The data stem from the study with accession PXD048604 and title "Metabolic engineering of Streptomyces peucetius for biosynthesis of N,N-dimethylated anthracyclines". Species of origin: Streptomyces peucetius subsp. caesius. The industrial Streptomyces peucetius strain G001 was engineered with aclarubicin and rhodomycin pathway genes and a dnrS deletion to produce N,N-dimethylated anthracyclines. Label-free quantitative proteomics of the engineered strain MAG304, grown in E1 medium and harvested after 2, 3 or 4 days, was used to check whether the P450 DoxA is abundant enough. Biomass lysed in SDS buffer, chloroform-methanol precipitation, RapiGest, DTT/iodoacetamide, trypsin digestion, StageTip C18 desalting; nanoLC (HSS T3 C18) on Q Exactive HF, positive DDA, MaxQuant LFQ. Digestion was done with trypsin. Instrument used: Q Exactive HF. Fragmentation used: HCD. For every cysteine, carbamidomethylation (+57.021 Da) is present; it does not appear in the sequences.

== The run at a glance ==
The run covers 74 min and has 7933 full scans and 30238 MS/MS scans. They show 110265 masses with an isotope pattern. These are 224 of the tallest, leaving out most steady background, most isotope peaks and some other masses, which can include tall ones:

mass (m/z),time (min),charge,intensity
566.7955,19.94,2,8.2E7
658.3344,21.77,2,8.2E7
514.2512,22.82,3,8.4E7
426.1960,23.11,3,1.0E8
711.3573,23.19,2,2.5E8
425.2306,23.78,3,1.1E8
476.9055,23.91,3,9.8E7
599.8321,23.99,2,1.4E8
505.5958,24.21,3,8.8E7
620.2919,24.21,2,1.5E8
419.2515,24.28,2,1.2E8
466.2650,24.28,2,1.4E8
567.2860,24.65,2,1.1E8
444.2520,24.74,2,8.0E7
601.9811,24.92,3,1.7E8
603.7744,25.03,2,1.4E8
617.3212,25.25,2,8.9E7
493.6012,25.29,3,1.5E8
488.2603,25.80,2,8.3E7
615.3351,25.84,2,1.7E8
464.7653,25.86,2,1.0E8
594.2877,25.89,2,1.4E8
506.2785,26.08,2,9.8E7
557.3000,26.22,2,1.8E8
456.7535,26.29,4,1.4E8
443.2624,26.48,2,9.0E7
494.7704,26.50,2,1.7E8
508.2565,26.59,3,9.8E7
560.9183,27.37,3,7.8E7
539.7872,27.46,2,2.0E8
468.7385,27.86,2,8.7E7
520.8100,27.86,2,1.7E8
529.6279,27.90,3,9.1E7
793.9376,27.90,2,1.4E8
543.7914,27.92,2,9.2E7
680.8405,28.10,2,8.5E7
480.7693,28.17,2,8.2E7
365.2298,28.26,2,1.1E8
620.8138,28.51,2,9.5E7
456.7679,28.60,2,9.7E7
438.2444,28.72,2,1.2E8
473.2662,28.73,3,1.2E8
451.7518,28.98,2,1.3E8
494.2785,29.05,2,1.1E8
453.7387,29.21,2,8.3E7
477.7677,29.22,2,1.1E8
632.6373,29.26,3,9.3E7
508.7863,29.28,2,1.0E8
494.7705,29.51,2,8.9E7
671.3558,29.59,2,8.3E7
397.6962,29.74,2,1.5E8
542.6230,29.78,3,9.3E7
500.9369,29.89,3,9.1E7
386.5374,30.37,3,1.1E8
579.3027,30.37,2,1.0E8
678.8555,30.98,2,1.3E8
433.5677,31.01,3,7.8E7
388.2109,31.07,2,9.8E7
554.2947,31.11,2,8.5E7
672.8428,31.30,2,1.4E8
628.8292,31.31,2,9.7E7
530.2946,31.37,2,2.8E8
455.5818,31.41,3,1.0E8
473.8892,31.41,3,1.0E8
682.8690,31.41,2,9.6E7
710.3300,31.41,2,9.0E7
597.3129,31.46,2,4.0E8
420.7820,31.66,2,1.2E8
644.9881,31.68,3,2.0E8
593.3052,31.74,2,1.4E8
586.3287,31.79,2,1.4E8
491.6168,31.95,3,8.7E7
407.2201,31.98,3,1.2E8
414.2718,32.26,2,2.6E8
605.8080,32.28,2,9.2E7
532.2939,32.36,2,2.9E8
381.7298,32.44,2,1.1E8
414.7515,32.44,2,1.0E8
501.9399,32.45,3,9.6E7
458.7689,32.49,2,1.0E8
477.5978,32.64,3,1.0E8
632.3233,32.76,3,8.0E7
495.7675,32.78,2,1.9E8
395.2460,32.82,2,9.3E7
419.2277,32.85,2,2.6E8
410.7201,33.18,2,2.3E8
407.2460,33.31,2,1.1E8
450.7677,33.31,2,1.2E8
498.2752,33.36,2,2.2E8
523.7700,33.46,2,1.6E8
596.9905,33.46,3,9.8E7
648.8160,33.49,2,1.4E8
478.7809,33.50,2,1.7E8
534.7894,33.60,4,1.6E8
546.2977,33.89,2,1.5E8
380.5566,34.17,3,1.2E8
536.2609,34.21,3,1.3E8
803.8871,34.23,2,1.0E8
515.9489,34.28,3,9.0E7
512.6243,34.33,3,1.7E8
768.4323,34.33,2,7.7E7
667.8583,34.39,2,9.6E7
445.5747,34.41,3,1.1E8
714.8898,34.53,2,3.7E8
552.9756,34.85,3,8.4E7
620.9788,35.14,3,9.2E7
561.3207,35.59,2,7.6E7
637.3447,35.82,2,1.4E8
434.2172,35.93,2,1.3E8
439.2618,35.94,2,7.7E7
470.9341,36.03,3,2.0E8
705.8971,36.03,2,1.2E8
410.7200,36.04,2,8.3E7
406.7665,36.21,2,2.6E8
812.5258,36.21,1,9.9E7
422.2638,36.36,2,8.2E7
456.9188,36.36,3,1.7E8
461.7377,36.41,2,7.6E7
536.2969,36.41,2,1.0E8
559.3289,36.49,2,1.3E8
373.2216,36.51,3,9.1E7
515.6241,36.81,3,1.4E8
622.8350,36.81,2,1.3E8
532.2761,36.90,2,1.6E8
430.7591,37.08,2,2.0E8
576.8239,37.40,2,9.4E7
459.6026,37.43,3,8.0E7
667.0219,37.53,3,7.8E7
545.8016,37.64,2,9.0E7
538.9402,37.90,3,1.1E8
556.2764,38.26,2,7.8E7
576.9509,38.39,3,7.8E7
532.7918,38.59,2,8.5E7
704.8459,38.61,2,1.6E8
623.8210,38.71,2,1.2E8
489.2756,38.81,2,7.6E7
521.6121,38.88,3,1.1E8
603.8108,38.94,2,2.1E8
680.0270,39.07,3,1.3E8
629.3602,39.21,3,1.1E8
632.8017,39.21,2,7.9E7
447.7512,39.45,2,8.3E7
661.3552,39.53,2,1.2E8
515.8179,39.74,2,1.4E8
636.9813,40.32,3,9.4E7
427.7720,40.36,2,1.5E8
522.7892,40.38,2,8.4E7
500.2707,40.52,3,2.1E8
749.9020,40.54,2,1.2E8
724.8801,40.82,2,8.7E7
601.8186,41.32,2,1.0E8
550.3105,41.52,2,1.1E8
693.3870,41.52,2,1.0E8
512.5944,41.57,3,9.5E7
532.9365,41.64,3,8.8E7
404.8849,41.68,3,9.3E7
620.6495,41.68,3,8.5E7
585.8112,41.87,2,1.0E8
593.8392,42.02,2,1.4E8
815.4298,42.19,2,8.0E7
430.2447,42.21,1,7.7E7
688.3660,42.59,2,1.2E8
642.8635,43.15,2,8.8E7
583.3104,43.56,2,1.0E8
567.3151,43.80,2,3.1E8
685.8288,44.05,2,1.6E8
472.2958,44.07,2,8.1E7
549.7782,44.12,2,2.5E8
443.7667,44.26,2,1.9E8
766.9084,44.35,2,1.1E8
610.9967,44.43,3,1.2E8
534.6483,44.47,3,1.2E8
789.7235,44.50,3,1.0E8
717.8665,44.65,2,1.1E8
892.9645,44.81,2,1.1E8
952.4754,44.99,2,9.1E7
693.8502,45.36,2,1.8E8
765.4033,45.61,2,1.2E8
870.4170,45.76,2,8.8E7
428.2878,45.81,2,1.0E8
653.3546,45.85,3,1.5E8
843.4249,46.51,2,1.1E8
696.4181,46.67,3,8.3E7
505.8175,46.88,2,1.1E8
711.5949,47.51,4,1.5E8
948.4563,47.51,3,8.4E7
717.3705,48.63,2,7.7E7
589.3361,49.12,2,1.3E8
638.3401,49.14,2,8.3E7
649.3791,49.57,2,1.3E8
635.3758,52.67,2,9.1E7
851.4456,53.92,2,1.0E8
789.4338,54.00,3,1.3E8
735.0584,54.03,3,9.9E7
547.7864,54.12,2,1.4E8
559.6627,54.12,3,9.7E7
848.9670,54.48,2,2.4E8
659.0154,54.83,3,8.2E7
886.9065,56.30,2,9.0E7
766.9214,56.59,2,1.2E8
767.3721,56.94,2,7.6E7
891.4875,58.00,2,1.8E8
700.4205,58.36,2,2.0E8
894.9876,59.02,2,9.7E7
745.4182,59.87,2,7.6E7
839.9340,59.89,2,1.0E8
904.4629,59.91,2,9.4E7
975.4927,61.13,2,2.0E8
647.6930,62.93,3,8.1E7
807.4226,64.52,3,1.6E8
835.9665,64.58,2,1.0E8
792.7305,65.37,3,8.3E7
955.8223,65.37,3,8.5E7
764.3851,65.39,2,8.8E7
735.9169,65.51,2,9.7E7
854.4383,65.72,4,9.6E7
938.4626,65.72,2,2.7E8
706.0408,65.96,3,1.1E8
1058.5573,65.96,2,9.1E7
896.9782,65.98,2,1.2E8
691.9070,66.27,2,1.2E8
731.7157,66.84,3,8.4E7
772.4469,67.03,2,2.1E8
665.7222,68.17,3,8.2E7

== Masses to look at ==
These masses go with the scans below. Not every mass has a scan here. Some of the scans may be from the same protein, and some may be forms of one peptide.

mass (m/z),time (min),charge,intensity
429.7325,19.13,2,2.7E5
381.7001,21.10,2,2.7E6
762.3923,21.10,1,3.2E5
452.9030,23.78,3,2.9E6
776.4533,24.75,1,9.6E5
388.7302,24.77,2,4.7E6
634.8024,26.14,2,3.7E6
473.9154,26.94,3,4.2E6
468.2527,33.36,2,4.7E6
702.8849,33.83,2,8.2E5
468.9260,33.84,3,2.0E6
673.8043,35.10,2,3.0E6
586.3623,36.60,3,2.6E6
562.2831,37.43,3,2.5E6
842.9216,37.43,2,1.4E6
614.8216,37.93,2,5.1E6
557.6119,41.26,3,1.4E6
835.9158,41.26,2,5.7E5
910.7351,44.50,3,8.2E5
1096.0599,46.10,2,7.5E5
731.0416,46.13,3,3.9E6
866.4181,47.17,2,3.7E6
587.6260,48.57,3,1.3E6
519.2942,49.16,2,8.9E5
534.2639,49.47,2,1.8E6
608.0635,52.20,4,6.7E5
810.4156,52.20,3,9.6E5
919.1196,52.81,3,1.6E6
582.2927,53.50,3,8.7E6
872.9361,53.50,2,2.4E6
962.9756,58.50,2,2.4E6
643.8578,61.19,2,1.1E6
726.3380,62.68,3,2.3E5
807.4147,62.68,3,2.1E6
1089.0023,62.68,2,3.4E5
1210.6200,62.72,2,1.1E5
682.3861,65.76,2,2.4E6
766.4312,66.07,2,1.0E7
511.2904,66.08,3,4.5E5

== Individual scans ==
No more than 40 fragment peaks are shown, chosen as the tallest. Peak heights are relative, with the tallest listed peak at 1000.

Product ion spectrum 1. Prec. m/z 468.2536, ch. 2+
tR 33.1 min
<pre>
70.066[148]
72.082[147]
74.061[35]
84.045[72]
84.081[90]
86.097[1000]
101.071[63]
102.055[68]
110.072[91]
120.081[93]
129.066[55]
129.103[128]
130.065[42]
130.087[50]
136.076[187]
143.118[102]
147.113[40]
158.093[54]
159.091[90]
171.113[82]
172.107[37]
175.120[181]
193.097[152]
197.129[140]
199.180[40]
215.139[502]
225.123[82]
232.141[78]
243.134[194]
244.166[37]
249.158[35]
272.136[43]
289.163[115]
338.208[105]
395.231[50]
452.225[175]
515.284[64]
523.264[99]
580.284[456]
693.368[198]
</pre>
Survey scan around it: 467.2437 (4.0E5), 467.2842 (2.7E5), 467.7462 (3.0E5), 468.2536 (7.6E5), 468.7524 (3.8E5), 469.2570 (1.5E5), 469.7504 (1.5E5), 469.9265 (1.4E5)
Proposed sequence: ELLGAYGGR
Conf.: very strong
Protein: Metallophosphoesterase (OGH68_18380, A0ABY6ILC0)
Fragment matches:
* 84.05 = immonium E-H2O
* 86.10 = immonium L/I
* 101.07 = GA-CO internal
* 102.06 = a1+
* 129.07 = GA internal
* 136.08 = immonium Y
* 143.12 = LG-CO internal
* 158.09 = y1-NH3+
* 171.11 = LG internal
* 175.12 = y1+
* 215.14 = a2+
* 225.12 = b2-H2O+
* 232.14 = y2+
* 243.13 = b2+
* 272.14 = y3-NH3+
* 289.16 = y3+
* 338.21 = b3-H2O+
* 395.23 = b4-H2O+
* 452.23 = y4+
* 523.26 = y5+
* 580.28 = y6+
* 693.37 = y7+

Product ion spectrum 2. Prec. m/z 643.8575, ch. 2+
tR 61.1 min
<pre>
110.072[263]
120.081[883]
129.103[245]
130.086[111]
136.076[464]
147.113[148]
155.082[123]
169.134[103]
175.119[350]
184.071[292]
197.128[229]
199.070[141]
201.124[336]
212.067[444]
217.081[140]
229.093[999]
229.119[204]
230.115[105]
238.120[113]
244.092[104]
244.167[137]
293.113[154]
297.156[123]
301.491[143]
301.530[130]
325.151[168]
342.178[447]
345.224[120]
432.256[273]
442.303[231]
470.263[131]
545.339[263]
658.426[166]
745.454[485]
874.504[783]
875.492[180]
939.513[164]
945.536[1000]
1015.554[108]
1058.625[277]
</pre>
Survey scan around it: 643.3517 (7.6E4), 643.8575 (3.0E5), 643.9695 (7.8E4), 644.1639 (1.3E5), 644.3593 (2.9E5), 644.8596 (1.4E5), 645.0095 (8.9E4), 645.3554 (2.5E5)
Proposed sequence: NNLAESLLSLGR
Conf.: very strong
Fragment matches:
* 175.12 = y1+
* 199.07 = ES-H2O internal
* 201.12 = SL internal
* 212.07 = b2-NH3+
* 217.08 = ES internal
* 229.09 = b2+
* 325.15 = b3-NH3+
* 342.18 = b3+
* 345.22 = y3+
* 432.26 = y4+
* 545.34 = y5+
* 658.43 = y6+
* 745.45 = y7+
* 874.50 = y8+
* 945.54 = y9+
* 1058.63 = y10+

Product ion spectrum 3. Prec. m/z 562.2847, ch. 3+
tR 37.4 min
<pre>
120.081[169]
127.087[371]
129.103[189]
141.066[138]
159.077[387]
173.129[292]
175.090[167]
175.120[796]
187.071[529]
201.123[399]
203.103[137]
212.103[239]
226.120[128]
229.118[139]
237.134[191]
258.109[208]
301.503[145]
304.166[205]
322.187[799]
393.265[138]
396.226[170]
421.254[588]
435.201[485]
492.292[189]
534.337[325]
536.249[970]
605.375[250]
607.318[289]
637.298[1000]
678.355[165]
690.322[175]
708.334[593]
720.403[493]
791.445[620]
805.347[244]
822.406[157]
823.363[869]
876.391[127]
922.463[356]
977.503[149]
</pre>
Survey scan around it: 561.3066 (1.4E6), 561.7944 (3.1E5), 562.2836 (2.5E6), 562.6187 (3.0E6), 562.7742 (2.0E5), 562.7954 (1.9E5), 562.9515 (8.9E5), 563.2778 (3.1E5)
Proposed sequence: LAHVLADAADATTMER
Conf.: very strong
Protein: Histidinol-phosphatase (hisN, A0ABY6IBB6)
Fragment matches:
* 159.08 = AD-CO internal
* 175.12 = y1+
* 187.07 = AD internal
* 203.10 = TT internal
* 237.13 = HV internal
* 258.11 = ADA internal
* 322.19 = b3+
* 396.23 = b8++
* 421.25 = b4+
* 435.20 = y3+
* 534.34 = b5+
* 536.25 = y4+
* 605.38 = b6+
* 637.30 = y5+
* 690.32 = y6-H2O+
* 708.33 = y6+
* 720.40 = b7+
* 791.45 = b8+
* 805.35 = y7-H2O+
* 823.36 = y7+
* 876.39 = y8-H2O+
* 977.50 = b10+

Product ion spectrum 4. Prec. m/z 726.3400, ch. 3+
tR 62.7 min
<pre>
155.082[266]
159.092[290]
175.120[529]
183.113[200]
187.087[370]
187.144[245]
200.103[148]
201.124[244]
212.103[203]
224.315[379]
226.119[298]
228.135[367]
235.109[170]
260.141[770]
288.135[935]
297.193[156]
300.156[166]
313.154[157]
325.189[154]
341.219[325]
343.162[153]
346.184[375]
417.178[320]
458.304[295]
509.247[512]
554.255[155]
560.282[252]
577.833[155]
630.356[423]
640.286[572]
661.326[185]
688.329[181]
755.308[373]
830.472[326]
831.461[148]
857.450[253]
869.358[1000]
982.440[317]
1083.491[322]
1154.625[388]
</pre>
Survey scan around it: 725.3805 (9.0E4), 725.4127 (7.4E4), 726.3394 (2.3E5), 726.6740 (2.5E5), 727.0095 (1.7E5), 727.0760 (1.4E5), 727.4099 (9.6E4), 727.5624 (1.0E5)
Proposed sequence: TWEVTASTFATLNDMYGNR
Conf.: very strong
Protein: TIGR03842 family LLM class F420-dependent oxidoreductase (OGH68_30790, A0ABY6IHN0)
Fragment matches:
* 159.09 = immonium W
* 175.12 = y1+
* 183.11 = VT-H2O internal
* 201.12 = VT internal
* 228.14 = LN internal
* 260.14 = a2+
* 288.14 = b2+
* 343.16 = LND internal
* 346.18 = y3+
* 417.18 = b3+
* 509.25 = y4+
* 640.29 = y5+
* 688.33 = b6+
* 755.31 = y6+
* 869.36 = y7+
* 982.44 = y8+
* 1083.49 = y9+

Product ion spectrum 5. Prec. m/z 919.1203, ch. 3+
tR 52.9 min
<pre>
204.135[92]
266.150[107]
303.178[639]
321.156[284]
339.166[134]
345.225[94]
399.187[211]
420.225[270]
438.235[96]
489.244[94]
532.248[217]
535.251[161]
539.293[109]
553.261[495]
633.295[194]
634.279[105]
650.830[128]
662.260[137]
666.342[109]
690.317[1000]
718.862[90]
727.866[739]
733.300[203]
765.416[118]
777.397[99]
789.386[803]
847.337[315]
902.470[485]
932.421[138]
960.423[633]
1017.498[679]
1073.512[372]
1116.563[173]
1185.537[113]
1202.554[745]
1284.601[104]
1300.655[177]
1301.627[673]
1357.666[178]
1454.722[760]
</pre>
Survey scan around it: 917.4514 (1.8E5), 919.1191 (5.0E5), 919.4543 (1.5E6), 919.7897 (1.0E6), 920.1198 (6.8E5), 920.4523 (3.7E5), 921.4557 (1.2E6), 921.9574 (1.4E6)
Proposed sequence: TMYEHANLIEVPGPSVDIVGTGGDGAR
Conf.: very strong
Fragment matches:
* 303.18 = y3+
* 339.17 = PGPS internal
* 399.19 = PSVD internal
* 438.24 = PGPSV internal
* 532.25 = y6+
* 553.26 = PGPSVD internal
* 633.30 = y7+
* 650.83 = y14++
* 662.26 = b5+
* 690.32 = y8+
* 718.86 = y16-H2O++
* 727.87 = y16++
* 733.30 = b6+
* 777.40 = y17++
* 789.39 = y9+
* 847.34 = b7+
* 902.47 = y10+
* 960.42 = b8+
* 1017.50 = y11+
* 1073.51 = b9+
* 1116.56 = y12+
* 1185.54 = b10-NH3+
* 1202.55 = b10+
* 1284.60 = b11-NH3+
* 1300.66 = y14+
* 1301.63 = b11+
* 1357.67 = y15+
* 1454.72 = y16+

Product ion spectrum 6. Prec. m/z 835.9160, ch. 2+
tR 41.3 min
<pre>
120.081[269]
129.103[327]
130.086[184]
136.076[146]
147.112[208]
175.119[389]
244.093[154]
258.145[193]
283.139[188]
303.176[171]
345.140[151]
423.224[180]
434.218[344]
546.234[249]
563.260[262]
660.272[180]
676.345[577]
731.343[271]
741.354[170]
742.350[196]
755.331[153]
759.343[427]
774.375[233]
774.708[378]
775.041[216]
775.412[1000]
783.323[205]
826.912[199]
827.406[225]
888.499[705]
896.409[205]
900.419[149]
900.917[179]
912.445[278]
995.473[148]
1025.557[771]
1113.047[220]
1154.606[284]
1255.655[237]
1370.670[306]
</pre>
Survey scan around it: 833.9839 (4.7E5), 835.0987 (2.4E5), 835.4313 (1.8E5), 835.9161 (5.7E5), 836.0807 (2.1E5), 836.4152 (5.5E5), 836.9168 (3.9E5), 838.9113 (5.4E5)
Proposed sequence: ATQDTEHLVLEMGAR
Conf.: very strong
Fragment matches:
* 175.12 = y1+
* 244.09 = QD internal
* 283.14 = b3-H2O+
* 303.18 = y3+
* 345.14 = TQD internal
* 434.22 = y4+
* 546.23 = y5-NH3+
* 563.26 = y5+
* 676.35 = y6+
* 741.35 = y13-NH3++
* 755.33 = a7+
* 775.41 = y7+
* 783.32 = b7+
* 826.91 = parent-H2O++
* 827.41 = parent-NH3++
* 888.50 = y8+
* 896.41 = b8+
* 995.47 = b9+
* 1025.56 = y9+
* 1154.61 = y10+
* 1255.66 = y11+
* 1370.67 = y12+

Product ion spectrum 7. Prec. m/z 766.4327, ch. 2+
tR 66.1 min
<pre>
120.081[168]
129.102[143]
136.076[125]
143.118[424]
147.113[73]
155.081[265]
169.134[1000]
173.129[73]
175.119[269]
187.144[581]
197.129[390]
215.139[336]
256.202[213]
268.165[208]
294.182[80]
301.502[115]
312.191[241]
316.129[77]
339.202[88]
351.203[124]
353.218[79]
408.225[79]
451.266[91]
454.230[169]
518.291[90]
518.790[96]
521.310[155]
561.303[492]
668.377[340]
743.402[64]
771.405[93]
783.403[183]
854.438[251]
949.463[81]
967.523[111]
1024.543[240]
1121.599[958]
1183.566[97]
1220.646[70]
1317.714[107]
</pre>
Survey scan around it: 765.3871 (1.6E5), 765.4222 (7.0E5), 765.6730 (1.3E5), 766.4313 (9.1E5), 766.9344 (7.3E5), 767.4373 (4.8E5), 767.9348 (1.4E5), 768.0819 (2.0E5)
Proposed sequence: TLPVPGLADFGIGFK
Conf.: very strong
Protein: NAD(P)/FAD-dependent oxidoreductase (OGH68_17245, A0ABY6IB34)
Fragment matches:
* 120.08 = immonium F
* 129.10 = y1-H2O+
* 147.11 = y1+
* 155.08 = PG internal
* 187.14 = a2+
* 197.13 = b2-H2O+
* 215.14 = b2+
* 268.17 = PGL internal
* 294.18 = y2+
* 312.19 = b3+
* 339.20 = PGLA internal
* 351.20 = y3+
* 454.23 = PGLAD internal
* 521.31 = y5+
* 561.30 = y11++
* 668.38 = y6+
* 783.40 = y7+
* 854.44 = y8+
* 967.52 = y9+
* 1024.54 = y10+
* 1121.60 = y11+
* 1317.71 = y13+

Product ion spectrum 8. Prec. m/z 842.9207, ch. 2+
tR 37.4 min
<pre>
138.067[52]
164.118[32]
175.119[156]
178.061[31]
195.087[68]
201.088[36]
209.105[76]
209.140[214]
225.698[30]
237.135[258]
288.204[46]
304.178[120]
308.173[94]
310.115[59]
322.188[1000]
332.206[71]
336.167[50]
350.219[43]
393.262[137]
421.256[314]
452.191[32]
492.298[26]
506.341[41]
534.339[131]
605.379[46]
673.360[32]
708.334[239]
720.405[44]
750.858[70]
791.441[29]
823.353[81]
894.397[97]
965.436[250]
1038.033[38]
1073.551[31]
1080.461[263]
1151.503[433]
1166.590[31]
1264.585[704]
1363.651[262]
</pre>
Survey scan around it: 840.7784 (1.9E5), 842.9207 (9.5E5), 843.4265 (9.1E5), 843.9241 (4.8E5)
Same neutral mass as scan 3, at another charge and at about the same time. Recurring here: scan 3's b4+, b5+, b6+, b7+, b8+, y1+, y6+ and y7+.
Proposed sequence: LAHVLADAADATTMER
Conf.: very strong
Protein: Histidinol-phosphatase (hisN, A0ABY6IBB6)
Fragment matches:
* 175.12 = y1+
* 209.11 = AH internal
* 209.14 = HV-CO internal
* 237.14 = HV internal
* 304.18 = b3-H2O+
* 308.17 = AHV internal
* 322.19 = b3+
* 350.22 = HVL internal
* 393.26 = a4+
* 421.26 = b4+
* 534.34 = b5+
* 605.38 = b6+
* 708.33 = y6+
* 720.41 = b7+
* 750.86 = y14++
* 791.44 = b8+
* 823.35 = y7+
* 894.40 = y8+
* 965.44 = y9+
* 1080.46 = y10+
* 1151.50 = y11+
* 1264.59 = y12+
* 1363.65 = y13+

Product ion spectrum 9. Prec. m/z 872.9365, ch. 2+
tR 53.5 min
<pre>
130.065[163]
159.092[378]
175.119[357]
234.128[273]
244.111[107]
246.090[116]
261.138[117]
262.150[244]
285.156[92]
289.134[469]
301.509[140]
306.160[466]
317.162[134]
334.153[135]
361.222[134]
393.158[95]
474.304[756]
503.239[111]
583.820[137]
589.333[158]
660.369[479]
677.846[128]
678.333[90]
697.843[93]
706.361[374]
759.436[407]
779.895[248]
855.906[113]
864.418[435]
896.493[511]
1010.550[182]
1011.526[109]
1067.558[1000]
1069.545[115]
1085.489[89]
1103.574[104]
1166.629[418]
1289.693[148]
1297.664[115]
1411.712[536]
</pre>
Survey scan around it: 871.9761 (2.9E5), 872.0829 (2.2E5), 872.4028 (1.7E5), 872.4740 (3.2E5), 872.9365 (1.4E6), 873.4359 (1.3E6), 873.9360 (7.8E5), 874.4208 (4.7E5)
Proposed sequence: WFGGMVGNHVADLVSR
Conf.: very strong
Protein: TIGR03842 family LLM class F420-dependent oxidoreductase (OGH68_30790, A0ABY6IHN0)
Fragment matches:
* 159.09 = immonium W
* 175.12 = y1+
* 246.09 = GGM internal
* 262.15 = y2+
* 306.16 = a2+
* 334.15 = b2+
* 361.22 = y3+
* 393.16 = FGGM internal
* 474.30 = y4+
* 583.82 = y11++
* 589.33 = y5+
* 660.37 = y6+
* 677.85 = y13++
* 697.84 = y14-NH3++
* 706.36 = y14++
* 759.44 = y7+
* 779.90 = y15++
* 864.42 = parent-NH3++
* 896.49 = y8+
* 1010.55 = y9+
* 1067.56 = y10+
* 1085.49 = b10+
* 1166.63 = y11+
* 1297.66 = y12+
* 1411.71 = y14+

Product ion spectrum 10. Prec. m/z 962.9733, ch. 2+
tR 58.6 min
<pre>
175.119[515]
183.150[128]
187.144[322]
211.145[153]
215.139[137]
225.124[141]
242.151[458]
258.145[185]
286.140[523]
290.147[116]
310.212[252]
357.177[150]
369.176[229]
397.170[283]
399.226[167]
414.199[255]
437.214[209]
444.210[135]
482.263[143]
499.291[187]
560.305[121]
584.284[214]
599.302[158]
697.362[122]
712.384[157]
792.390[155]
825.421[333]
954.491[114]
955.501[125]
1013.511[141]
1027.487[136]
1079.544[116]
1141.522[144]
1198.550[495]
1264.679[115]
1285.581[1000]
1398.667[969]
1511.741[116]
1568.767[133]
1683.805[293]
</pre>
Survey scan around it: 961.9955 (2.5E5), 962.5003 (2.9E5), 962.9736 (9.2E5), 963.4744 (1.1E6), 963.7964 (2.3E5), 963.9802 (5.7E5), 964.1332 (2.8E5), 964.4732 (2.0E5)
Proposed sequence: LQDGILSGNSDQLFFDR
Conf.: very strong
Fragment matches:
* 175.12 = y1+
* 225.12 = b2-NH3+
* 242.15 = b2+
* 258.15 = LSG internal
* 286.14 = DGI internal
* 290.15 = y2+
* 357.18 = b3+
* 397.17 = b4-NH3+
* 399.23 = DGIL internal
* 414.20 = b4+
* 437.21 = y3+
* 444.21 = SDQL internal
* 584.28 = y4+
* 697.36 = y5+
* 825.42 = y6+
* 1027.49 = y8+
* 1141.52 = y9+
* 1198.55 = y10+
* 1285.58 = y11+
* 1398.67 = y12+
* 1511.74 = y13+
* 1568.77 = y14+
* 1683.81 = y15+

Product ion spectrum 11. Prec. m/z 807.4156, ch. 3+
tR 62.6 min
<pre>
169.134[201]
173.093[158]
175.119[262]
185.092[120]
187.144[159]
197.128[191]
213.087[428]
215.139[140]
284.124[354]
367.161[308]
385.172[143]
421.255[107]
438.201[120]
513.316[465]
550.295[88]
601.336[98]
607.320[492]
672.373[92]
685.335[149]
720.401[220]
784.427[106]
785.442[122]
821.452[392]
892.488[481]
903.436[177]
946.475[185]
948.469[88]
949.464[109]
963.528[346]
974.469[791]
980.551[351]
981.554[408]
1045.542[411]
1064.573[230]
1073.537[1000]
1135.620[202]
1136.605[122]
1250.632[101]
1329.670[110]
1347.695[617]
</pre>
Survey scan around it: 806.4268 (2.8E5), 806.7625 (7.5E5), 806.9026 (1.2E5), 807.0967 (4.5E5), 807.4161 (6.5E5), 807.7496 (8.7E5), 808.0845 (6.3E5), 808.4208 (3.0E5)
Proposed sequence: EIGRNDFAAVPDATAATIGEFVR
Conf.: very strong
Fragment matches:
* 169.13 = VP-CO internal
* 173.09 = AT internal
* 175.12 = y1+
* 185.09 = PD-CO internal
* 197.13 = VP internal
* 213.09 = PD internal
* 215.14 = a2+
* 284.12 = PDA internal
* 385.17 = PDAT internal
* 421.26 = y3+
* 550.30 = y4+
* 607.32 = y5+
* 720.40 = y6+
* 821.45 = y7+
* 892.49 = y8+
* 903.44 = b8+
* 946.48 = a9+
* 963.53 = y9+
* 974.47 = b9+
* 1045.54 = a10+
* 1064.57 = y10+
* 1073.54 = b10+
* 1135.62 = y11+
* 1250.63 = y12+
* 1329.67 = y13-H2O+
* 1347.70 = y13+

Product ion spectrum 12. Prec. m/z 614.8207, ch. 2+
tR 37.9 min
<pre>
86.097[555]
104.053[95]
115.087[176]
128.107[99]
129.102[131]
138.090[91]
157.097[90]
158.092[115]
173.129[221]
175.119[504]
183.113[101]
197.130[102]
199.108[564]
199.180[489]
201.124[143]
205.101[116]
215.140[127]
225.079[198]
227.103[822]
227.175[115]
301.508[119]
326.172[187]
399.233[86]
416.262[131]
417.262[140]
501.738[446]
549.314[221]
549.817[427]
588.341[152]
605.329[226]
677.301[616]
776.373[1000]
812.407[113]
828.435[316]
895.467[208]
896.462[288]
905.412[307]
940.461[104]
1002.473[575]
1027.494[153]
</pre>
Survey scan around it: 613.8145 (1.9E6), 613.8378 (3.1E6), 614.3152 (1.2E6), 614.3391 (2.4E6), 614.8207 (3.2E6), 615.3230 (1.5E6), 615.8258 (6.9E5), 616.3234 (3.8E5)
Proposed sequence: ILPEVGEQMGR
Conf.: moderate
Protein: NAD(P)/FAD-dependent oxidoreductase (OGH68_17245, A0ABY6IB34), if the peptide is right
Fragment matches:
* 86.10 = immonium L/I
* 104.05 = immonium M
* 129.10 = VG-CO internal
* 157.10 = VG internal
* 158.09 = y1-NH3+
* 175.12 = y1+
* 199.11 = PE-CO internal
* 199.18 = a2+
* 227.10 = PE internal
* 227.18 = b2+
* 326.17 = PEV internal
* 501.74 = y9++
* 677.30 = y6+
* 776.37 = y7+
* 905.41 = y8+
* 1002.47 = y9+

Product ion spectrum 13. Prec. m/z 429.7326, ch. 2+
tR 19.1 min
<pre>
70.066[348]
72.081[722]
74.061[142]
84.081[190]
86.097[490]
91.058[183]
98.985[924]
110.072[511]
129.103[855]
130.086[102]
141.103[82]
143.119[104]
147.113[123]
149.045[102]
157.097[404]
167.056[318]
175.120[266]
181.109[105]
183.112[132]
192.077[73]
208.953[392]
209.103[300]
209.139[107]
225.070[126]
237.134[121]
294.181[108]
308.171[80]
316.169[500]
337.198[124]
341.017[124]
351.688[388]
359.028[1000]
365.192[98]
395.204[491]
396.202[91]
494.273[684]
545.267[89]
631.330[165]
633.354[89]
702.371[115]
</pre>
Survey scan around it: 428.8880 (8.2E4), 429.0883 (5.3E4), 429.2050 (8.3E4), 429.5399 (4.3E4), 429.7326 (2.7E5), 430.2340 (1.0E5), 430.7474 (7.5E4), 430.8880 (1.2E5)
Proposed sequence: GVAHVYGR
Conf.: very strong
Protein: NAD(P)/FAD-dependent oxidoreductase (OGH68_17245, A0ABY6IB34)
Fragment matches:
* 72.08 = immonium V
* 110.07 = immonium H
* 129.10 = a2+
* 157.10 = b2+
* 175.12 = y1+
* 181.11 = AH-CO internal
* 209.10 = AH internal
* 209.14 = HV-CO internal
* 237.13 = HV internal
* 308.17 = VAH internal
* 316.17 = y5++
* 337.20 = a4+
* 351.69 = y6++
* 365.19 = b4+
* 395.20 = y3+
* 494.27 = y4+
* 631.33 = y5+
* 702.37 = y6+

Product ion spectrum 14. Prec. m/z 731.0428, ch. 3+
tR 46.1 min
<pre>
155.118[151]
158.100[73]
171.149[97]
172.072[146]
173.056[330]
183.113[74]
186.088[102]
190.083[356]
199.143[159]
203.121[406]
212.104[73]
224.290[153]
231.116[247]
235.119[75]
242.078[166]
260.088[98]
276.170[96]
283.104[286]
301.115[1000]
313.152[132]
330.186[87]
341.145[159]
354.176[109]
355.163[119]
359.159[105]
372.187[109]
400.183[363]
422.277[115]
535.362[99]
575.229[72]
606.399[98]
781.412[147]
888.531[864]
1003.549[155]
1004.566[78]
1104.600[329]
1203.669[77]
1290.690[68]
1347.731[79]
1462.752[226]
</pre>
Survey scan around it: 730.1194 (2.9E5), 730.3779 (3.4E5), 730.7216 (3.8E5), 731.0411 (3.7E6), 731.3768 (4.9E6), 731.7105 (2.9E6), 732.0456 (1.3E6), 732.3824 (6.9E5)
Proposed sequence: DGQVVMVN(+0.98)GSVTDPNAALFKK
Conf.: very strong
Fragment matches:
* 171.15 = VV-CO internal
* 173.06 = b2+
* 186.09 = GQ internal
* 199.14 = VV internal
* 203.12 = VM-CO internal
* 212.10 = PN internal
* 231.12 = VM internal
* 242.08 = N(+0.98)GS-H2O internal
* 260.09 = N(+0.98)GS internal
* 276.17 = FK internal
* 283.10 = b3-H2O+
* 301.12 = b3+
* 330.19 = VVM internal
* 354.18 = PNAA internal
* 359.16 = VN(+0.98)GS internal
* 372.19 = a4+
* 400.18 = b4+
* 422.28 = y3+
* 535.36 = y4+
* 606.40 = y5+
* 781.41 = y15++
* 888.53 = y8+
* 1003.55 = y9+
* 1104.60 = y10+
* 1203.67 = y11+
* 1290.69 = y12+
* 1347.73 = y13+
* 1462.75 = y14+

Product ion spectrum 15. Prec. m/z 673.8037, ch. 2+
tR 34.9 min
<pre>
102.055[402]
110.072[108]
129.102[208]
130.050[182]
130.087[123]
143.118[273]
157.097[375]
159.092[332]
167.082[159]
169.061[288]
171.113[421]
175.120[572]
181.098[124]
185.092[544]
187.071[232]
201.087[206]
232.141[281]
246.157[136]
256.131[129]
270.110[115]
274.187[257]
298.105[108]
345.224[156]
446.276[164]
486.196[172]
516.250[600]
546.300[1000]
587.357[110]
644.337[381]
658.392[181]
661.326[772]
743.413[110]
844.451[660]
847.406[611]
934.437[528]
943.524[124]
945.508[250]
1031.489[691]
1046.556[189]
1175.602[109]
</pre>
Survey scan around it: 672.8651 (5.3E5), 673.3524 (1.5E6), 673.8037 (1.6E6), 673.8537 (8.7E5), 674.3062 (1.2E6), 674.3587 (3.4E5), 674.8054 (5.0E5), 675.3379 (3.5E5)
Proposed sequence: EGEPSWDGGSLGR
Conf.: very strong
Fragment matches:
* 102.06 = a1+
* 143.12 = LG-CO internal
* 157.10 = PS-CO internal
* 159.09 = immonium W
* 167.08 = PS-H2O internal
* 169.06 = b2-H2O+
* 171.11 = LG internal
* 175.12 = y1+
* 185.09 = PS internal
* 187.07 = b2+
* 232.14 = y2+
* 298.11 = b3-H2O+
* 345.22 = y3+
* 486.20 = PSWD internal
* 516.25 = y10++
* 546.30 = y6+
* 661.33 = y7+
* 847.41 = y8+
* 934.44 = y9+
* 1031.49 = y10+

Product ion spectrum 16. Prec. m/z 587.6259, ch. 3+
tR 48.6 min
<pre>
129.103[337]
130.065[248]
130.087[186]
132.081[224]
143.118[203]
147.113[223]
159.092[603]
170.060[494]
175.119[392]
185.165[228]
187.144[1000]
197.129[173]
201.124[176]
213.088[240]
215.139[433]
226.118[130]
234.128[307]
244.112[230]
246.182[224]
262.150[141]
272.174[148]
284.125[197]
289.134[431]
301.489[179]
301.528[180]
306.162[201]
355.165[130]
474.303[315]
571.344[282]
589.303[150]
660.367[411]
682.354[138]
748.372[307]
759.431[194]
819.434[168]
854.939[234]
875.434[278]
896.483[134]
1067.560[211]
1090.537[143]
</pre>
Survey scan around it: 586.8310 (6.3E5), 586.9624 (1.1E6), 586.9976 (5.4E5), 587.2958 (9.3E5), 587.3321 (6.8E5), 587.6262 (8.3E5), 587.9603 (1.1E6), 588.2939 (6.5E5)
Against scan 9, the neutral mass is about 16.00 Da heavier. Recurring here: that scan's y1+, y2+, y4+, y6+, y7+, y8+ and y10+.
Proposed sequence: WFGGM(+15.99)VGNHVADLVSR
Conf.: strong
Protein: TIGR03842 family LLM class F420-dependent oxidoreductase (OGH68_30790, A0ABY6IHN0)
Fragment matches:
* 159.09 = immonium W
* 175.12 = y1+
* 262.15 = y2+
* 306.16 = a2+
* 474.30 = y4+
* 660.37 = y6+
* 759.43 = y7+
* 896.48 = y8+
* 1067.56 = y10+

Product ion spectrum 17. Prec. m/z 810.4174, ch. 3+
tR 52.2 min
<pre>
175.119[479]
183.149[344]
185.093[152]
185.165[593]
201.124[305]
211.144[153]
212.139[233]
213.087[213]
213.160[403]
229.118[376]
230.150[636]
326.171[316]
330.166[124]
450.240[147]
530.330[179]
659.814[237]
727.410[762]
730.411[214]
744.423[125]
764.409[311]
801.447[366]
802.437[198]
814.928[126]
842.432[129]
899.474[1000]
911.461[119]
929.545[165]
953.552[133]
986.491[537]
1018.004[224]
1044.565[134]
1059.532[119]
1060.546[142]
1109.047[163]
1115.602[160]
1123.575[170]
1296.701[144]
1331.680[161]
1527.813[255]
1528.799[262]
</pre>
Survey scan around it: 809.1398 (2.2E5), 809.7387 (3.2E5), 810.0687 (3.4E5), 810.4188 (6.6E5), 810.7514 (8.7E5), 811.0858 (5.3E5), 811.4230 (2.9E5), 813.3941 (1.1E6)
Proposed sequence: VETKPDMTPVSEADKAAEELIR
Conf.: very strong
Protein: Histidinol-phosphatase (hisN, A0ABY6IBB6)
Fragment matches:
* 175.12 = y1+
* 201.12 = a2+
* 229.12 = b2+
* 330.17 = b3+
* 530.33 = y4+
* 730.41 = y6+
* 764.41 = y14++
* 801.45 = y7+
* 814.93 = y15++
* 929.55 = y8+
* 986.49 = y18++
* 1044.57 = y9+
* 1115.60 = y10+
* 1331.68 = y12+
* 1527.81 = y14+

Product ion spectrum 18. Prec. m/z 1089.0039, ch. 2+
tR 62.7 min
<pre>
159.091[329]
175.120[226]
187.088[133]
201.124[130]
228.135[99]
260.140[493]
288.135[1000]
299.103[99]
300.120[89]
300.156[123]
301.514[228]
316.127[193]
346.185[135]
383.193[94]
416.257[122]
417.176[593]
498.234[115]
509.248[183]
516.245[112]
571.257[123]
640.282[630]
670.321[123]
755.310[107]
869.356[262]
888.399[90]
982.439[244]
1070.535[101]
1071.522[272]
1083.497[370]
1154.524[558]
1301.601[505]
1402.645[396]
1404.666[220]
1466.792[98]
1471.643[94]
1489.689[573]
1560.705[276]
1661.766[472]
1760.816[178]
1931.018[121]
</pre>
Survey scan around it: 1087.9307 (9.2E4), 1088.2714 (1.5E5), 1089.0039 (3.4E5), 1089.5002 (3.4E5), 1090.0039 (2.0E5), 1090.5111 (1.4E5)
The same neutral mass as scan 4, in a different charge state and at about the same time. The peaks in common include that scan's y1+, y3+, y4+, y5+, y6+, y7+, y8+ and y9+.
Proposed sequence: TWEVTASTFATLNDMYGNR
Conf.: very strong
Protein: TIGR03842 family LLM class F420-dependent oxidoreductase (OGH68_30790, A0ABY6IHN0)
Fragment matches:
* 159.09 = immonium W
* 175.12 = y1+
* 201.12 = VT internal
* 228.14 = LN internal
* 260.14 = a2+
* 288.14 = b2+
* 316.13 = WE internal
* 346.19 = y3+
* 417.18 = b3+
* 498.23 = b4-H2O+
* 509.25 = y4+
* 516.25 = b4+
* 640.28 = y5+
* 670.32 = b6-H2O+
* 755.31 = y6+
* 869.36 = y7+
* 982.44 = y8+
* 1083.50 = y9+
* 1154.52 = y10+
* 1301.60 = y11+
* 1402.65 = y12+
* 1404.67 = b13-H2O+
* 1471.64 = y13-H2O+
* 1489.69 = y13+
* 1560.71 = y14+
* 1661.77 = y15+
* 1760.82 = y16+

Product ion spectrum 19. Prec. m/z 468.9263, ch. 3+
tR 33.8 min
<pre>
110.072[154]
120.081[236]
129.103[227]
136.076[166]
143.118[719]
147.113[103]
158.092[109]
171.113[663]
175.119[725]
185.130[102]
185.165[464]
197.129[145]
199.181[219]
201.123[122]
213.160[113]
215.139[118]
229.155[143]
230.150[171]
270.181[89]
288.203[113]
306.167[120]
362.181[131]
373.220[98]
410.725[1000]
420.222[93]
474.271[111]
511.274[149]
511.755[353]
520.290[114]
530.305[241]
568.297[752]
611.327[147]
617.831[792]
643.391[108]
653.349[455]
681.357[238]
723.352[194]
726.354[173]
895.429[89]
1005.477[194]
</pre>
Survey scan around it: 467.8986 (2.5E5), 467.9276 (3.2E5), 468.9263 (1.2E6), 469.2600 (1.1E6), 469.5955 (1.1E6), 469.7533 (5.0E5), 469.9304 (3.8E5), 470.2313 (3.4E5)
Proposed sequence: VAVLSDGSRFPTR
Conf.: very strong
Protein: NAD(P)/FAD-dependent oxidoreductase (OGH68_17245, A0ABY6IB34)
Fragment matches:
* 120.08 = immonium F
* 143.12 = a2+
* 158.09 = y1-NH3+
* 171.11 = b2+
* 175.12 = y1+
* 185.17 = VL-CO internal
* 201.12 = LS internal
* 213.16 = VL internal
* 270.18 = b3+
* 373.22 = y3+
* 410.73 = y7++
* 511.76 = y9++
* 520.29 = y4+
* 568.30 = y10++
* 617.83 = y11++
* 653.35 = y12++
* 1005.48 = y9-NH3+

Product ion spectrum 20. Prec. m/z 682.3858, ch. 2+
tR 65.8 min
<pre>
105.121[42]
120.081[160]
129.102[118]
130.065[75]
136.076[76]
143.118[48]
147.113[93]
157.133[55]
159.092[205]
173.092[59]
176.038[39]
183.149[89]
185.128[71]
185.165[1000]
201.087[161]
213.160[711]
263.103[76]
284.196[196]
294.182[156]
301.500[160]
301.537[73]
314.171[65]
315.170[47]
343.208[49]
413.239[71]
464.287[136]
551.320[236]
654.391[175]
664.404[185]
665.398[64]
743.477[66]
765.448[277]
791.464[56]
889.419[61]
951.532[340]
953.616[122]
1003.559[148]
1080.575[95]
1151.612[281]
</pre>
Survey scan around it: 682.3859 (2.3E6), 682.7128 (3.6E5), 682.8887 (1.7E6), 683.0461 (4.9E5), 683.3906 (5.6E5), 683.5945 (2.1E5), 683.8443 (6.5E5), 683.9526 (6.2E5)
Proposed sequence: VLAEWTLSGLFK
Conf.: very strong
Protein: NAD(P)/FAD-dependent oxidoreductase (OGH68_17245, A0ABY6IB34)
Fragment matches:
* 120.08 = immonium F
* 129.10 = y1-H2O+
* 147.11 = y1+
* 157.13 = LA-CO internal
* 159.09 = immonium W
* 173.09 = AE-CO internal
* 185.13 = LA internal
* 185.17 = a2+
* 201.09 = AE internal
* 213.16 = b2+
* 284.20 = b3+
* 294.18 = y2+
* 314.17 = LAE internal
* 413.24 = b4+
* 464.29 = y4+
* 551.32 = y5+
* 664.40 = y6+
* 765.45 = y7+
* 951.53 = y8+
* 1080.58 = y9+
* 1151.61 = y10+

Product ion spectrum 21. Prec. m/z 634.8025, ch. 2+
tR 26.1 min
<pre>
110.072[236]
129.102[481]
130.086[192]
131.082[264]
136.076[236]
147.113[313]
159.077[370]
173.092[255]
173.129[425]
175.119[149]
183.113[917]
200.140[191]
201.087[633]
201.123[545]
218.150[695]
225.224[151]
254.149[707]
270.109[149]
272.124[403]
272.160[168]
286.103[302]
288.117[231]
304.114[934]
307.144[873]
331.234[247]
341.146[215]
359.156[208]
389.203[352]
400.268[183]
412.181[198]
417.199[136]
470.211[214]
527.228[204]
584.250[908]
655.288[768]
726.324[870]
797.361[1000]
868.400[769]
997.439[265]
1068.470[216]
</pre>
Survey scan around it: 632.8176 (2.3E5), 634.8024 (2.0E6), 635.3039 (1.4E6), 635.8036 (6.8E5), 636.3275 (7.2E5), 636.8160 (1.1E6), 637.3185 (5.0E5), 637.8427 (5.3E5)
Proposed sequence: LSAEAAAAGGYCK
Conf.: very strong
Protein: Metallophosphoesterase (OGH68_18380, A0ABY6ILC0)
Fragment matches:
* 129.10 = y1-H2O+
* 130.09 = y1-NH3+
* 131.08 = SA-CO internal
* 136.08 = immonium Y
* 147.11 = y1+
* 159.08 = SA internal
* 173.09 = AE-CO internal
* 173.13 = a2+
* 183.11 = b2-H2O+
* 201.09 = AE internal
* 201.12 = b2+
* 254.15 = b3-H2O+
* 270.11 = SAE-H2O internal
* 272.12 = AEA internal
* 272.16 = b3+
* 288.12 = SAE internal
* 307.14 = y2+
* 359.16 = SAEA internal
* 470.21 = y3+
* 527.23 = y4+
* 584.25 = y5+
* 655.29 = y6+
* 726.32 = y7+
* 797.36 = y8+
* 868.40 = y9+
* 997.44 = y10+
* 1068.47 = y11+

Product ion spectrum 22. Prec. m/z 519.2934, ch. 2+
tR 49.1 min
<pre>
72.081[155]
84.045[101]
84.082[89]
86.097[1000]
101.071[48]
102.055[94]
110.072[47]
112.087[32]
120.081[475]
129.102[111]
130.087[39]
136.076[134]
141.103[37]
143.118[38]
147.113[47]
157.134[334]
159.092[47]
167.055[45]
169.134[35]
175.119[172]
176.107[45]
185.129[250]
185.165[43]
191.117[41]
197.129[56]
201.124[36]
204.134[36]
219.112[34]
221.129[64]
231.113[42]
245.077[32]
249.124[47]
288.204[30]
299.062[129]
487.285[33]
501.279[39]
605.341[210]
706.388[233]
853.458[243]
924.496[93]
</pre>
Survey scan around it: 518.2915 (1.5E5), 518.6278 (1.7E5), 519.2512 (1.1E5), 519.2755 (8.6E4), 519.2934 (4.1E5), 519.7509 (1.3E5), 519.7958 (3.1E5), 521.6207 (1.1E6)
Proposed sequence: IAFTSPVFR
Conf.: very strong
Protein: Aklanonic acid methyltransferase DnrC (dnrC, Q54818)
Fragment matches:
* 72.08 = immonium V
* 86.10 = immonium L/I
* 112.09 = immonium R-NH3
* 120.08 = immonium F
* 157.13 = a2+
* 169.13 = PV-CO internal
* 175.12 = y1+
* 185.13 = b2+
* 191.12 = AF-CO internal
* 197.13 = PV internal
* 219.11 = AF internal
* 221.13 = FT-CO internal
* 231.11 = FT-H2O internal
* 249.12 = FT internal
* 501.28 = y4-NH3+
* 605.34 = y5+
* 706.39 = y6+
* 853.46 = y7+
* 924.50 = y8+

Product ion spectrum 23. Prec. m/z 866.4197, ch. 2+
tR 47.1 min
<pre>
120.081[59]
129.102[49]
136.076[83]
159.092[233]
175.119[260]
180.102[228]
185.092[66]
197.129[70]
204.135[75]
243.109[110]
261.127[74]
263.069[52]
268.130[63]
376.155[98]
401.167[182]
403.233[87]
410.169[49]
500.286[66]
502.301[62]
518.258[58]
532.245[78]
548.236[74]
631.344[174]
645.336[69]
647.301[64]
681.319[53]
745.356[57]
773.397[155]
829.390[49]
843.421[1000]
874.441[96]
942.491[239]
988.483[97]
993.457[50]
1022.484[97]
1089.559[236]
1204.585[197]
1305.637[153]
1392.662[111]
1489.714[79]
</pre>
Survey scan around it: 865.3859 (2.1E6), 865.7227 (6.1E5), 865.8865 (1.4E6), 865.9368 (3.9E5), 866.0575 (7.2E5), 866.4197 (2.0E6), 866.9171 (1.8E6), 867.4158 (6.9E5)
Proposed sequence: AGNPSTDFVPDEIVDR
Conf.: strong
Protein: TIGR03842 family LLM class F420-dependent oxidoreductase (OGH68_30790, A0ABY6IHN0)
Fragment matches:
* 120.08 = immonium F
* 175.12 = y1+
* 185.09 = PS internal
* 197.13 = VP internal
* 243.11 = b3+
* 401.17 = PSTD internal
* 410.17 = b5-NH3+
* 502.30 = y4+
* 548.24 = PSTDF internal
* 631.34 = y5+
* 647.30 = PSTDFV internal
* 745.36 = y13++
* 843.42 = y7+
* 942.49 = y8+
* 1089.56 = y9+
* 1204.59 = y10+
* 1305.64 = y11+
* 1392.66 = y12+
* 1489.71 = y13+

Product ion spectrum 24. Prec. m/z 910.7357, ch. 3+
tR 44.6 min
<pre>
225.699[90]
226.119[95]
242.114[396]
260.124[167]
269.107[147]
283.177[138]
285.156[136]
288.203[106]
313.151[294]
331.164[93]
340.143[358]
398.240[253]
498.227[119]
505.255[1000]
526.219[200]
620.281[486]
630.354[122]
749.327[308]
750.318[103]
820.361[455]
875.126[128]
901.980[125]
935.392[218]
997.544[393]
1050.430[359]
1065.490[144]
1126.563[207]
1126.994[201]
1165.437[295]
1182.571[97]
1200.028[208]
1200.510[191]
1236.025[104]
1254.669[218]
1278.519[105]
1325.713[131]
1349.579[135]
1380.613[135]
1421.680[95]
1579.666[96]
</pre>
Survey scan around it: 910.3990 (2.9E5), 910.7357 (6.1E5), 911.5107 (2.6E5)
Proposed sequence: SATAFSQSERWEALDDDAEN(+0.98)GCIR as its M+1 isotope
Conf.: strong
Fragment matches:
* 242.11 = b3-H2O+
* 260.12 = b3+
* 288.20 = y2+
* 313.15 = b4-H2O+
* 331.16 = b4+
* 505.26 = y4+
* 620.28 = y5+
* 749.33 = y6+
* 820.36 = y7+
* 935.39 = y8+
* 1050.43 = y9+
* 1065.49 = b10+
* 1165.44 = y10+
* 1200.03 = y20++
* 1278.52 = y11+
* 1349.58 = y12+
* 1380.61 = b12+

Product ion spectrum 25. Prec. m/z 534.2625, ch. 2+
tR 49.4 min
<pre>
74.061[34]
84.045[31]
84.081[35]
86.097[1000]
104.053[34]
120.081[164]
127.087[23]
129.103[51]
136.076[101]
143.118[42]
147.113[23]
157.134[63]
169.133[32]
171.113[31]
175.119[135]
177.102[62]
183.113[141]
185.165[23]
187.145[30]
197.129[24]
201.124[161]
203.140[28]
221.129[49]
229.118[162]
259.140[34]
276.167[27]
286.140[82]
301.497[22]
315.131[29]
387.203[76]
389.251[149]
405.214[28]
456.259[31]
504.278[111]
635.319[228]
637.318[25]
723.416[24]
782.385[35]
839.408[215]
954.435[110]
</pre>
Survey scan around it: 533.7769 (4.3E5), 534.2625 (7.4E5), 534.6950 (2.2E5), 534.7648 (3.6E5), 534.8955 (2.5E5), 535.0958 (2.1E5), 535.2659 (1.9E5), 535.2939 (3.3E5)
Proposed sequence: LDGFMDLTR
Conf.: very strong
Protein: Histidinol-phosphatase (hisN, A0ABY6IBB6)
Fragment matches:
* 74.06 = immonium T
* 86.10 = immonium L/I
* 104.05 = immonium M
* 120.08 = immonium F
* 175.12 = y1+
* 201.12 = a2+
* 229.12 = b2+
* 259.14 = y2-NH3+
* 276.17 = y2+
* 286.14 = b3+
* 389.25 = y3+
* 504.28 = y4+
* 635.32 = y5+
* 782.39 = y6+
* 839.41 = y7+
* 954.44 = y8+

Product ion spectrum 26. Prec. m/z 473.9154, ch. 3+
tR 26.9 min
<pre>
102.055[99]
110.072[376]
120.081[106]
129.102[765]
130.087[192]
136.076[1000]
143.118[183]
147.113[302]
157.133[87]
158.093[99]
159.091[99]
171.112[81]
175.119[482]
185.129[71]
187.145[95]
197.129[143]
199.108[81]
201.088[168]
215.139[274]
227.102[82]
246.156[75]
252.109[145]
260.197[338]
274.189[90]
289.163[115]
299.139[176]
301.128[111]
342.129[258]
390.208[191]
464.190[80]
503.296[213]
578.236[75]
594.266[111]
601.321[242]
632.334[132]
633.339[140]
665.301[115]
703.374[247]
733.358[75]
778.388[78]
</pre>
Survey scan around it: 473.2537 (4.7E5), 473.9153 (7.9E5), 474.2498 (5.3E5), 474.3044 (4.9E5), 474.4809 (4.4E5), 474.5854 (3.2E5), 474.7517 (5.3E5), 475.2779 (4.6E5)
Proposed sequence: YYHNIKPEDLK
Conf.: weak
Close rivals: YYHNLKPEDLK (weak)
Protein: NAD(P)/FAD-dependent oxidoreductase (OGH68_17245, A0ABY6IB34)
Fragment matches for the leading candidate:
* 102.06 = immonium E
* 110.07 = immonium H
* 129.10 = y1-H2O+
* 130.09 = y1-NH3+
* 136.08 = immonium Y
* 147.11 = y1+
* 260.20 = y2+
* 299.14 = a2+
* 342.13 = PED internal
* 464.19 = b3+
* 578.24 = b4+
* 601.32 = y5+
Likely also present: ELAELTNR/2 at m/z 473.26, with y1+ 175.12, y2+ 289.16, y3+ 390.21, y4+ 503.30, y5+ 632.33, y6+ 703.37

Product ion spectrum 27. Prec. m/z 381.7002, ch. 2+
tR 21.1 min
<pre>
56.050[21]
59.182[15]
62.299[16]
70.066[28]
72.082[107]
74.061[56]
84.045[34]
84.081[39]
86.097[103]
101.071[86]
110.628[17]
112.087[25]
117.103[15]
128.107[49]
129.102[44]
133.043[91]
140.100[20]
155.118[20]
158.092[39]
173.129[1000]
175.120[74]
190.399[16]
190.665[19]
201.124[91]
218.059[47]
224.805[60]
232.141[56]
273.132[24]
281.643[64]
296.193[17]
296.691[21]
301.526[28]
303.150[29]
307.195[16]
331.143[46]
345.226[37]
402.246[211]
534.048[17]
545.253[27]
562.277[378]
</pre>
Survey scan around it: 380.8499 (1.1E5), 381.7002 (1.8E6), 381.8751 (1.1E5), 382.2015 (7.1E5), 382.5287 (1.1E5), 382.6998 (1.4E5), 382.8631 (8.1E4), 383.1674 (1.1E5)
Proposed sequence: TVCGIGR
Conf.: very strong
Protein: TIGR03842 family LLM class F420-dependent oxidoreductase (OGH68_30790, A0ABY6IHN0)
Fragment matches:
* 72.08 = immonium V
* 74.06 = a1+
* 86.10 = immonium L/I
* 112.09 = immonium R-NH3
* 133.04 = immonium C(cam)
* 158.09 = y1-NH3+
* 173.13 = a2+
* 175.12 = y1+
* 201.12 = b2+
* 218.06 = CG internal
* 232.14 = y2+
* 273.13 = y5-NH3++
* 281.64 = y5++
* 331.14 = CGI internal
* 345.23 = y3+
* 402.25 = y4+
* 545.25 = y5-NH3+
* 562.28 = y5+

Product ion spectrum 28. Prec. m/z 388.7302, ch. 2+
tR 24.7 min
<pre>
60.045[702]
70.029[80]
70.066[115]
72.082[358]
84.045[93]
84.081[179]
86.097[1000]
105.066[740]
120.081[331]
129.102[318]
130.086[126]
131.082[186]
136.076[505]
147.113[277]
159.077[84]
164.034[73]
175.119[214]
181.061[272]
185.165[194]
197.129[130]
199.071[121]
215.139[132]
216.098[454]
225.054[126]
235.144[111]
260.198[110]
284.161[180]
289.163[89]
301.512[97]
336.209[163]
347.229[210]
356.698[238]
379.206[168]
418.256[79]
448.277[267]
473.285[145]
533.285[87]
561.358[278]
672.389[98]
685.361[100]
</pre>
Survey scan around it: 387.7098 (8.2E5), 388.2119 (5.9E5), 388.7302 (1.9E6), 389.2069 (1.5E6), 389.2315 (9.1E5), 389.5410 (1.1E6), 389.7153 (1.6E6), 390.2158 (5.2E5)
Proposed sequence: SQLTSLK
Conf.: very strong
Fragment matches:
* 60.05 = a1+
* 84.05 = immonium Q-NH3
* 84.08 = immonium K-NH3
* 86.10 = immonium L/I
* 129.10 = y1-H2O+
* 130.09 = y1-NH3+
* 147.11 = y1+
* 197.13 = LT-H2O internal
* 199.07 = b2-NH3+
* 215.14 = LT internal
* 216.10 = b2+
* 260.20 = y2+
* 336.21 = y6-H2O++
* 347.23 = y3+
* 448.28 = y4+
* 561.36 = y5+
* 672.39 = y6-NH3+

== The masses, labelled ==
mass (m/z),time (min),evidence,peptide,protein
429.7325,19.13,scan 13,GVAHVYGR,NAD(P)/FAD-dependent oxidoreductase (A0ABY6IB34)
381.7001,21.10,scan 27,TVCGIGR,TIGR03842 family LLM class F420-dependent oxidoreductase (A0ABY6IHN0)
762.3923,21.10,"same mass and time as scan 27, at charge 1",TVCGIGR,TIGR03842 family LLM class F420-dependent oxidoreductase (A0ABY6IHN0)
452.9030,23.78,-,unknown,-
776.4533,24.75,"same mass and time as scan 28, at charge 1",SQLTSLK,-
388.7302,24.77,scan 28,SQLTSLK,-
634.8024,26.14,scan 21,LSAEAAAAGGYCK,Metallophosphoesterase (A0ABY6ILC0)
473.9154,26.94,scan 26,YYHNIKPEDLK (I or L uncertain),NAD(P)/FAD-dependent oxidoreductase (A0ABY6IB34)
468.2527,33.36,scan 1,ELLGAYGGR,Metallophosphoesterase (A0ABY6ILC0)
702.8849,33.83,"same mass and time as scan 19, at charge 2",VAVLSDGSRFPTR,NAD(P)/FAD-dependent oxidoreductase (A0ABY6IB34)
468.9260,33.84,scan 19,VAVLSDGSRFPTR,NAD(P)/FAD-dependent oxidoreductase (A0ABY6IB34)
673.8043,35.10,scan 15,EGEPSWDGGSLGR,-
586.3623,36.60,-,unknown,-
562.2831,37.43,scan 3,LAHVLADAADATTMER,hisN
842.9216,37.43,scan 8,LAHVLADAADATTMER,hisN
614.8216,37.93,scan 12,ILPEVGEQMGR (uncertain),"NAD(P)/FAD-dependent oxidoreductase (A0ABY6IB34), if the peptide is right"
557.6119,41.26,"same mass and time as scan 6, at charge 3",ATQDTEHLVLEMGAR,-
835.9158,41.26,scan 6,ATQDTEHLVLEMGAR,-
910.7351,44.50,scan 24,SATAFSQSERWEALDDDAEN(+0.98)GCIR as its M+1 isotope,-
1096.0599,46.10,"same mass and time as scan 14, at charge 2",DGQVVMVN(+0.98)GSVTDPNAALFKK,-
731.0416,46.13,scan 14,DGQVVMVN(+0.98)GSVTDPNAALFKK,-
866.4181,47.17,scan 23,AGNPSTDFVPDEIVDR,TIGR03842 family LLM class F420-dependent oxidoreductase (A0ABY6IHN0)
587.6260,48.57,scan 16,WFGGM(+15.99)VGNHVADLVSR,TIGR03842 family LLM class F420-dependent oxidoreductase (A0ABY6IHN0)
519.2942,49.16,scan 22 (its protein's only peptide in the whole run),IAFTSPVFR,dnrC (rests on one peptide)
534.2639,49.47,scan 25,LDGFMDLTR,hisN
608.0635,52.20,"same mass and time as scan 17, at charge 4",VETKPDMTPVSEADKAAEELIR,hisN
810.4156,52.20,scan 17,VETKPDMTPVSEADKAAEELIR,hisN
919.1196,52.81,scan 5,TMYEHANLIEVPGPSVDIVGTGGDGAR,-
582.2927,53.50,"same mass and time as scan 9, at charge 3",WFGGMVGNHVADLVSR,TIGR03842 family LLM class F420-dependent oxidoreductase (A0ABY6IHN0)
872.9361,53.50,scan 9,WFGGMVGNHVADLVSR,TIGR03842 family LLM class F420-dependent oxidoreductase (A0ABY6IHN0)
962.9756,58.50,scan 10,LQDGILSGNSDQLFFDR,-
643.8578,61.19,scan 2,NNLAESLLSLGR,-
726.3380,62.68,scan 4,TWEVTASTFATLNDMYGNR,TIGR03842 family LLM class F420-dependent oxidoreductase (A0ABY6IHN0)
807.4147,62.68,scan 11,EIGRNDFAAVPDATAATIGEFVR,-
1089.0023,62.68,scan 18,TWEVTASTFATLNDMYGNR,TIGR03842 family LLM class F420-dependent oxidoreductase (A0ABY6IHN0)
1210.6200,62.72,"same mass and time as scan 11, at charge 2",EIGRNDFAAVPDATAATIGEFVR,-
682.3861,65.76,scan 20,VLAEWTLSGLFK,NAD(P)/FAD-dependent oxidoreductase (A0ABY6IB34)
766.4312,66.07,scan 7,TLPVPGLADFGIGFK,NAD(P)/FAD-dependent oxidoreductase (A0ABY6IB34)
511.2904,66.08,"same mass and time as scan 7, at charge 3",TLPVPGLADFGIGFK,NAD(P)/FAD-dependent oxidoreductase (A0ABY6IB34)

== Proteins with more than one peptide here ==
- Scans 1 and 21: 2 peptides of Metallophosphoesterase (OGH68_18380, A0ABY6ILC0). These scans cover residues 155-167 and 294-302 of its 364 residues.
- Scans 3, 8, 17 and 25: 3 peptides of Histidinol-phosphatase (hisN, A0ABY6IBB6). These scans cover residues 10-25, 33-54 and 176-184 of its 266 residues.
- Scans 4, 9, 16, 18, 23 and 27: 4 peptides of TIGR03842 family LLM class F420-dependent oxidoreductase (OGH68_30790, A0ABY6IHN0). These scans cover residues 70-95, 222-237 and 267-282 of its 333 residues.
- Scans 7, 13, 19, 20 and 26: 5 peptides of NAD(P)/FAD-dependent oxidoreductase (OGH68_17245, A0ABY6IB34). These scans cover residues 139-153, 213-223, 269-281, 389-396 and 424-435 of its 495 residues. Scan 12 may belong here too.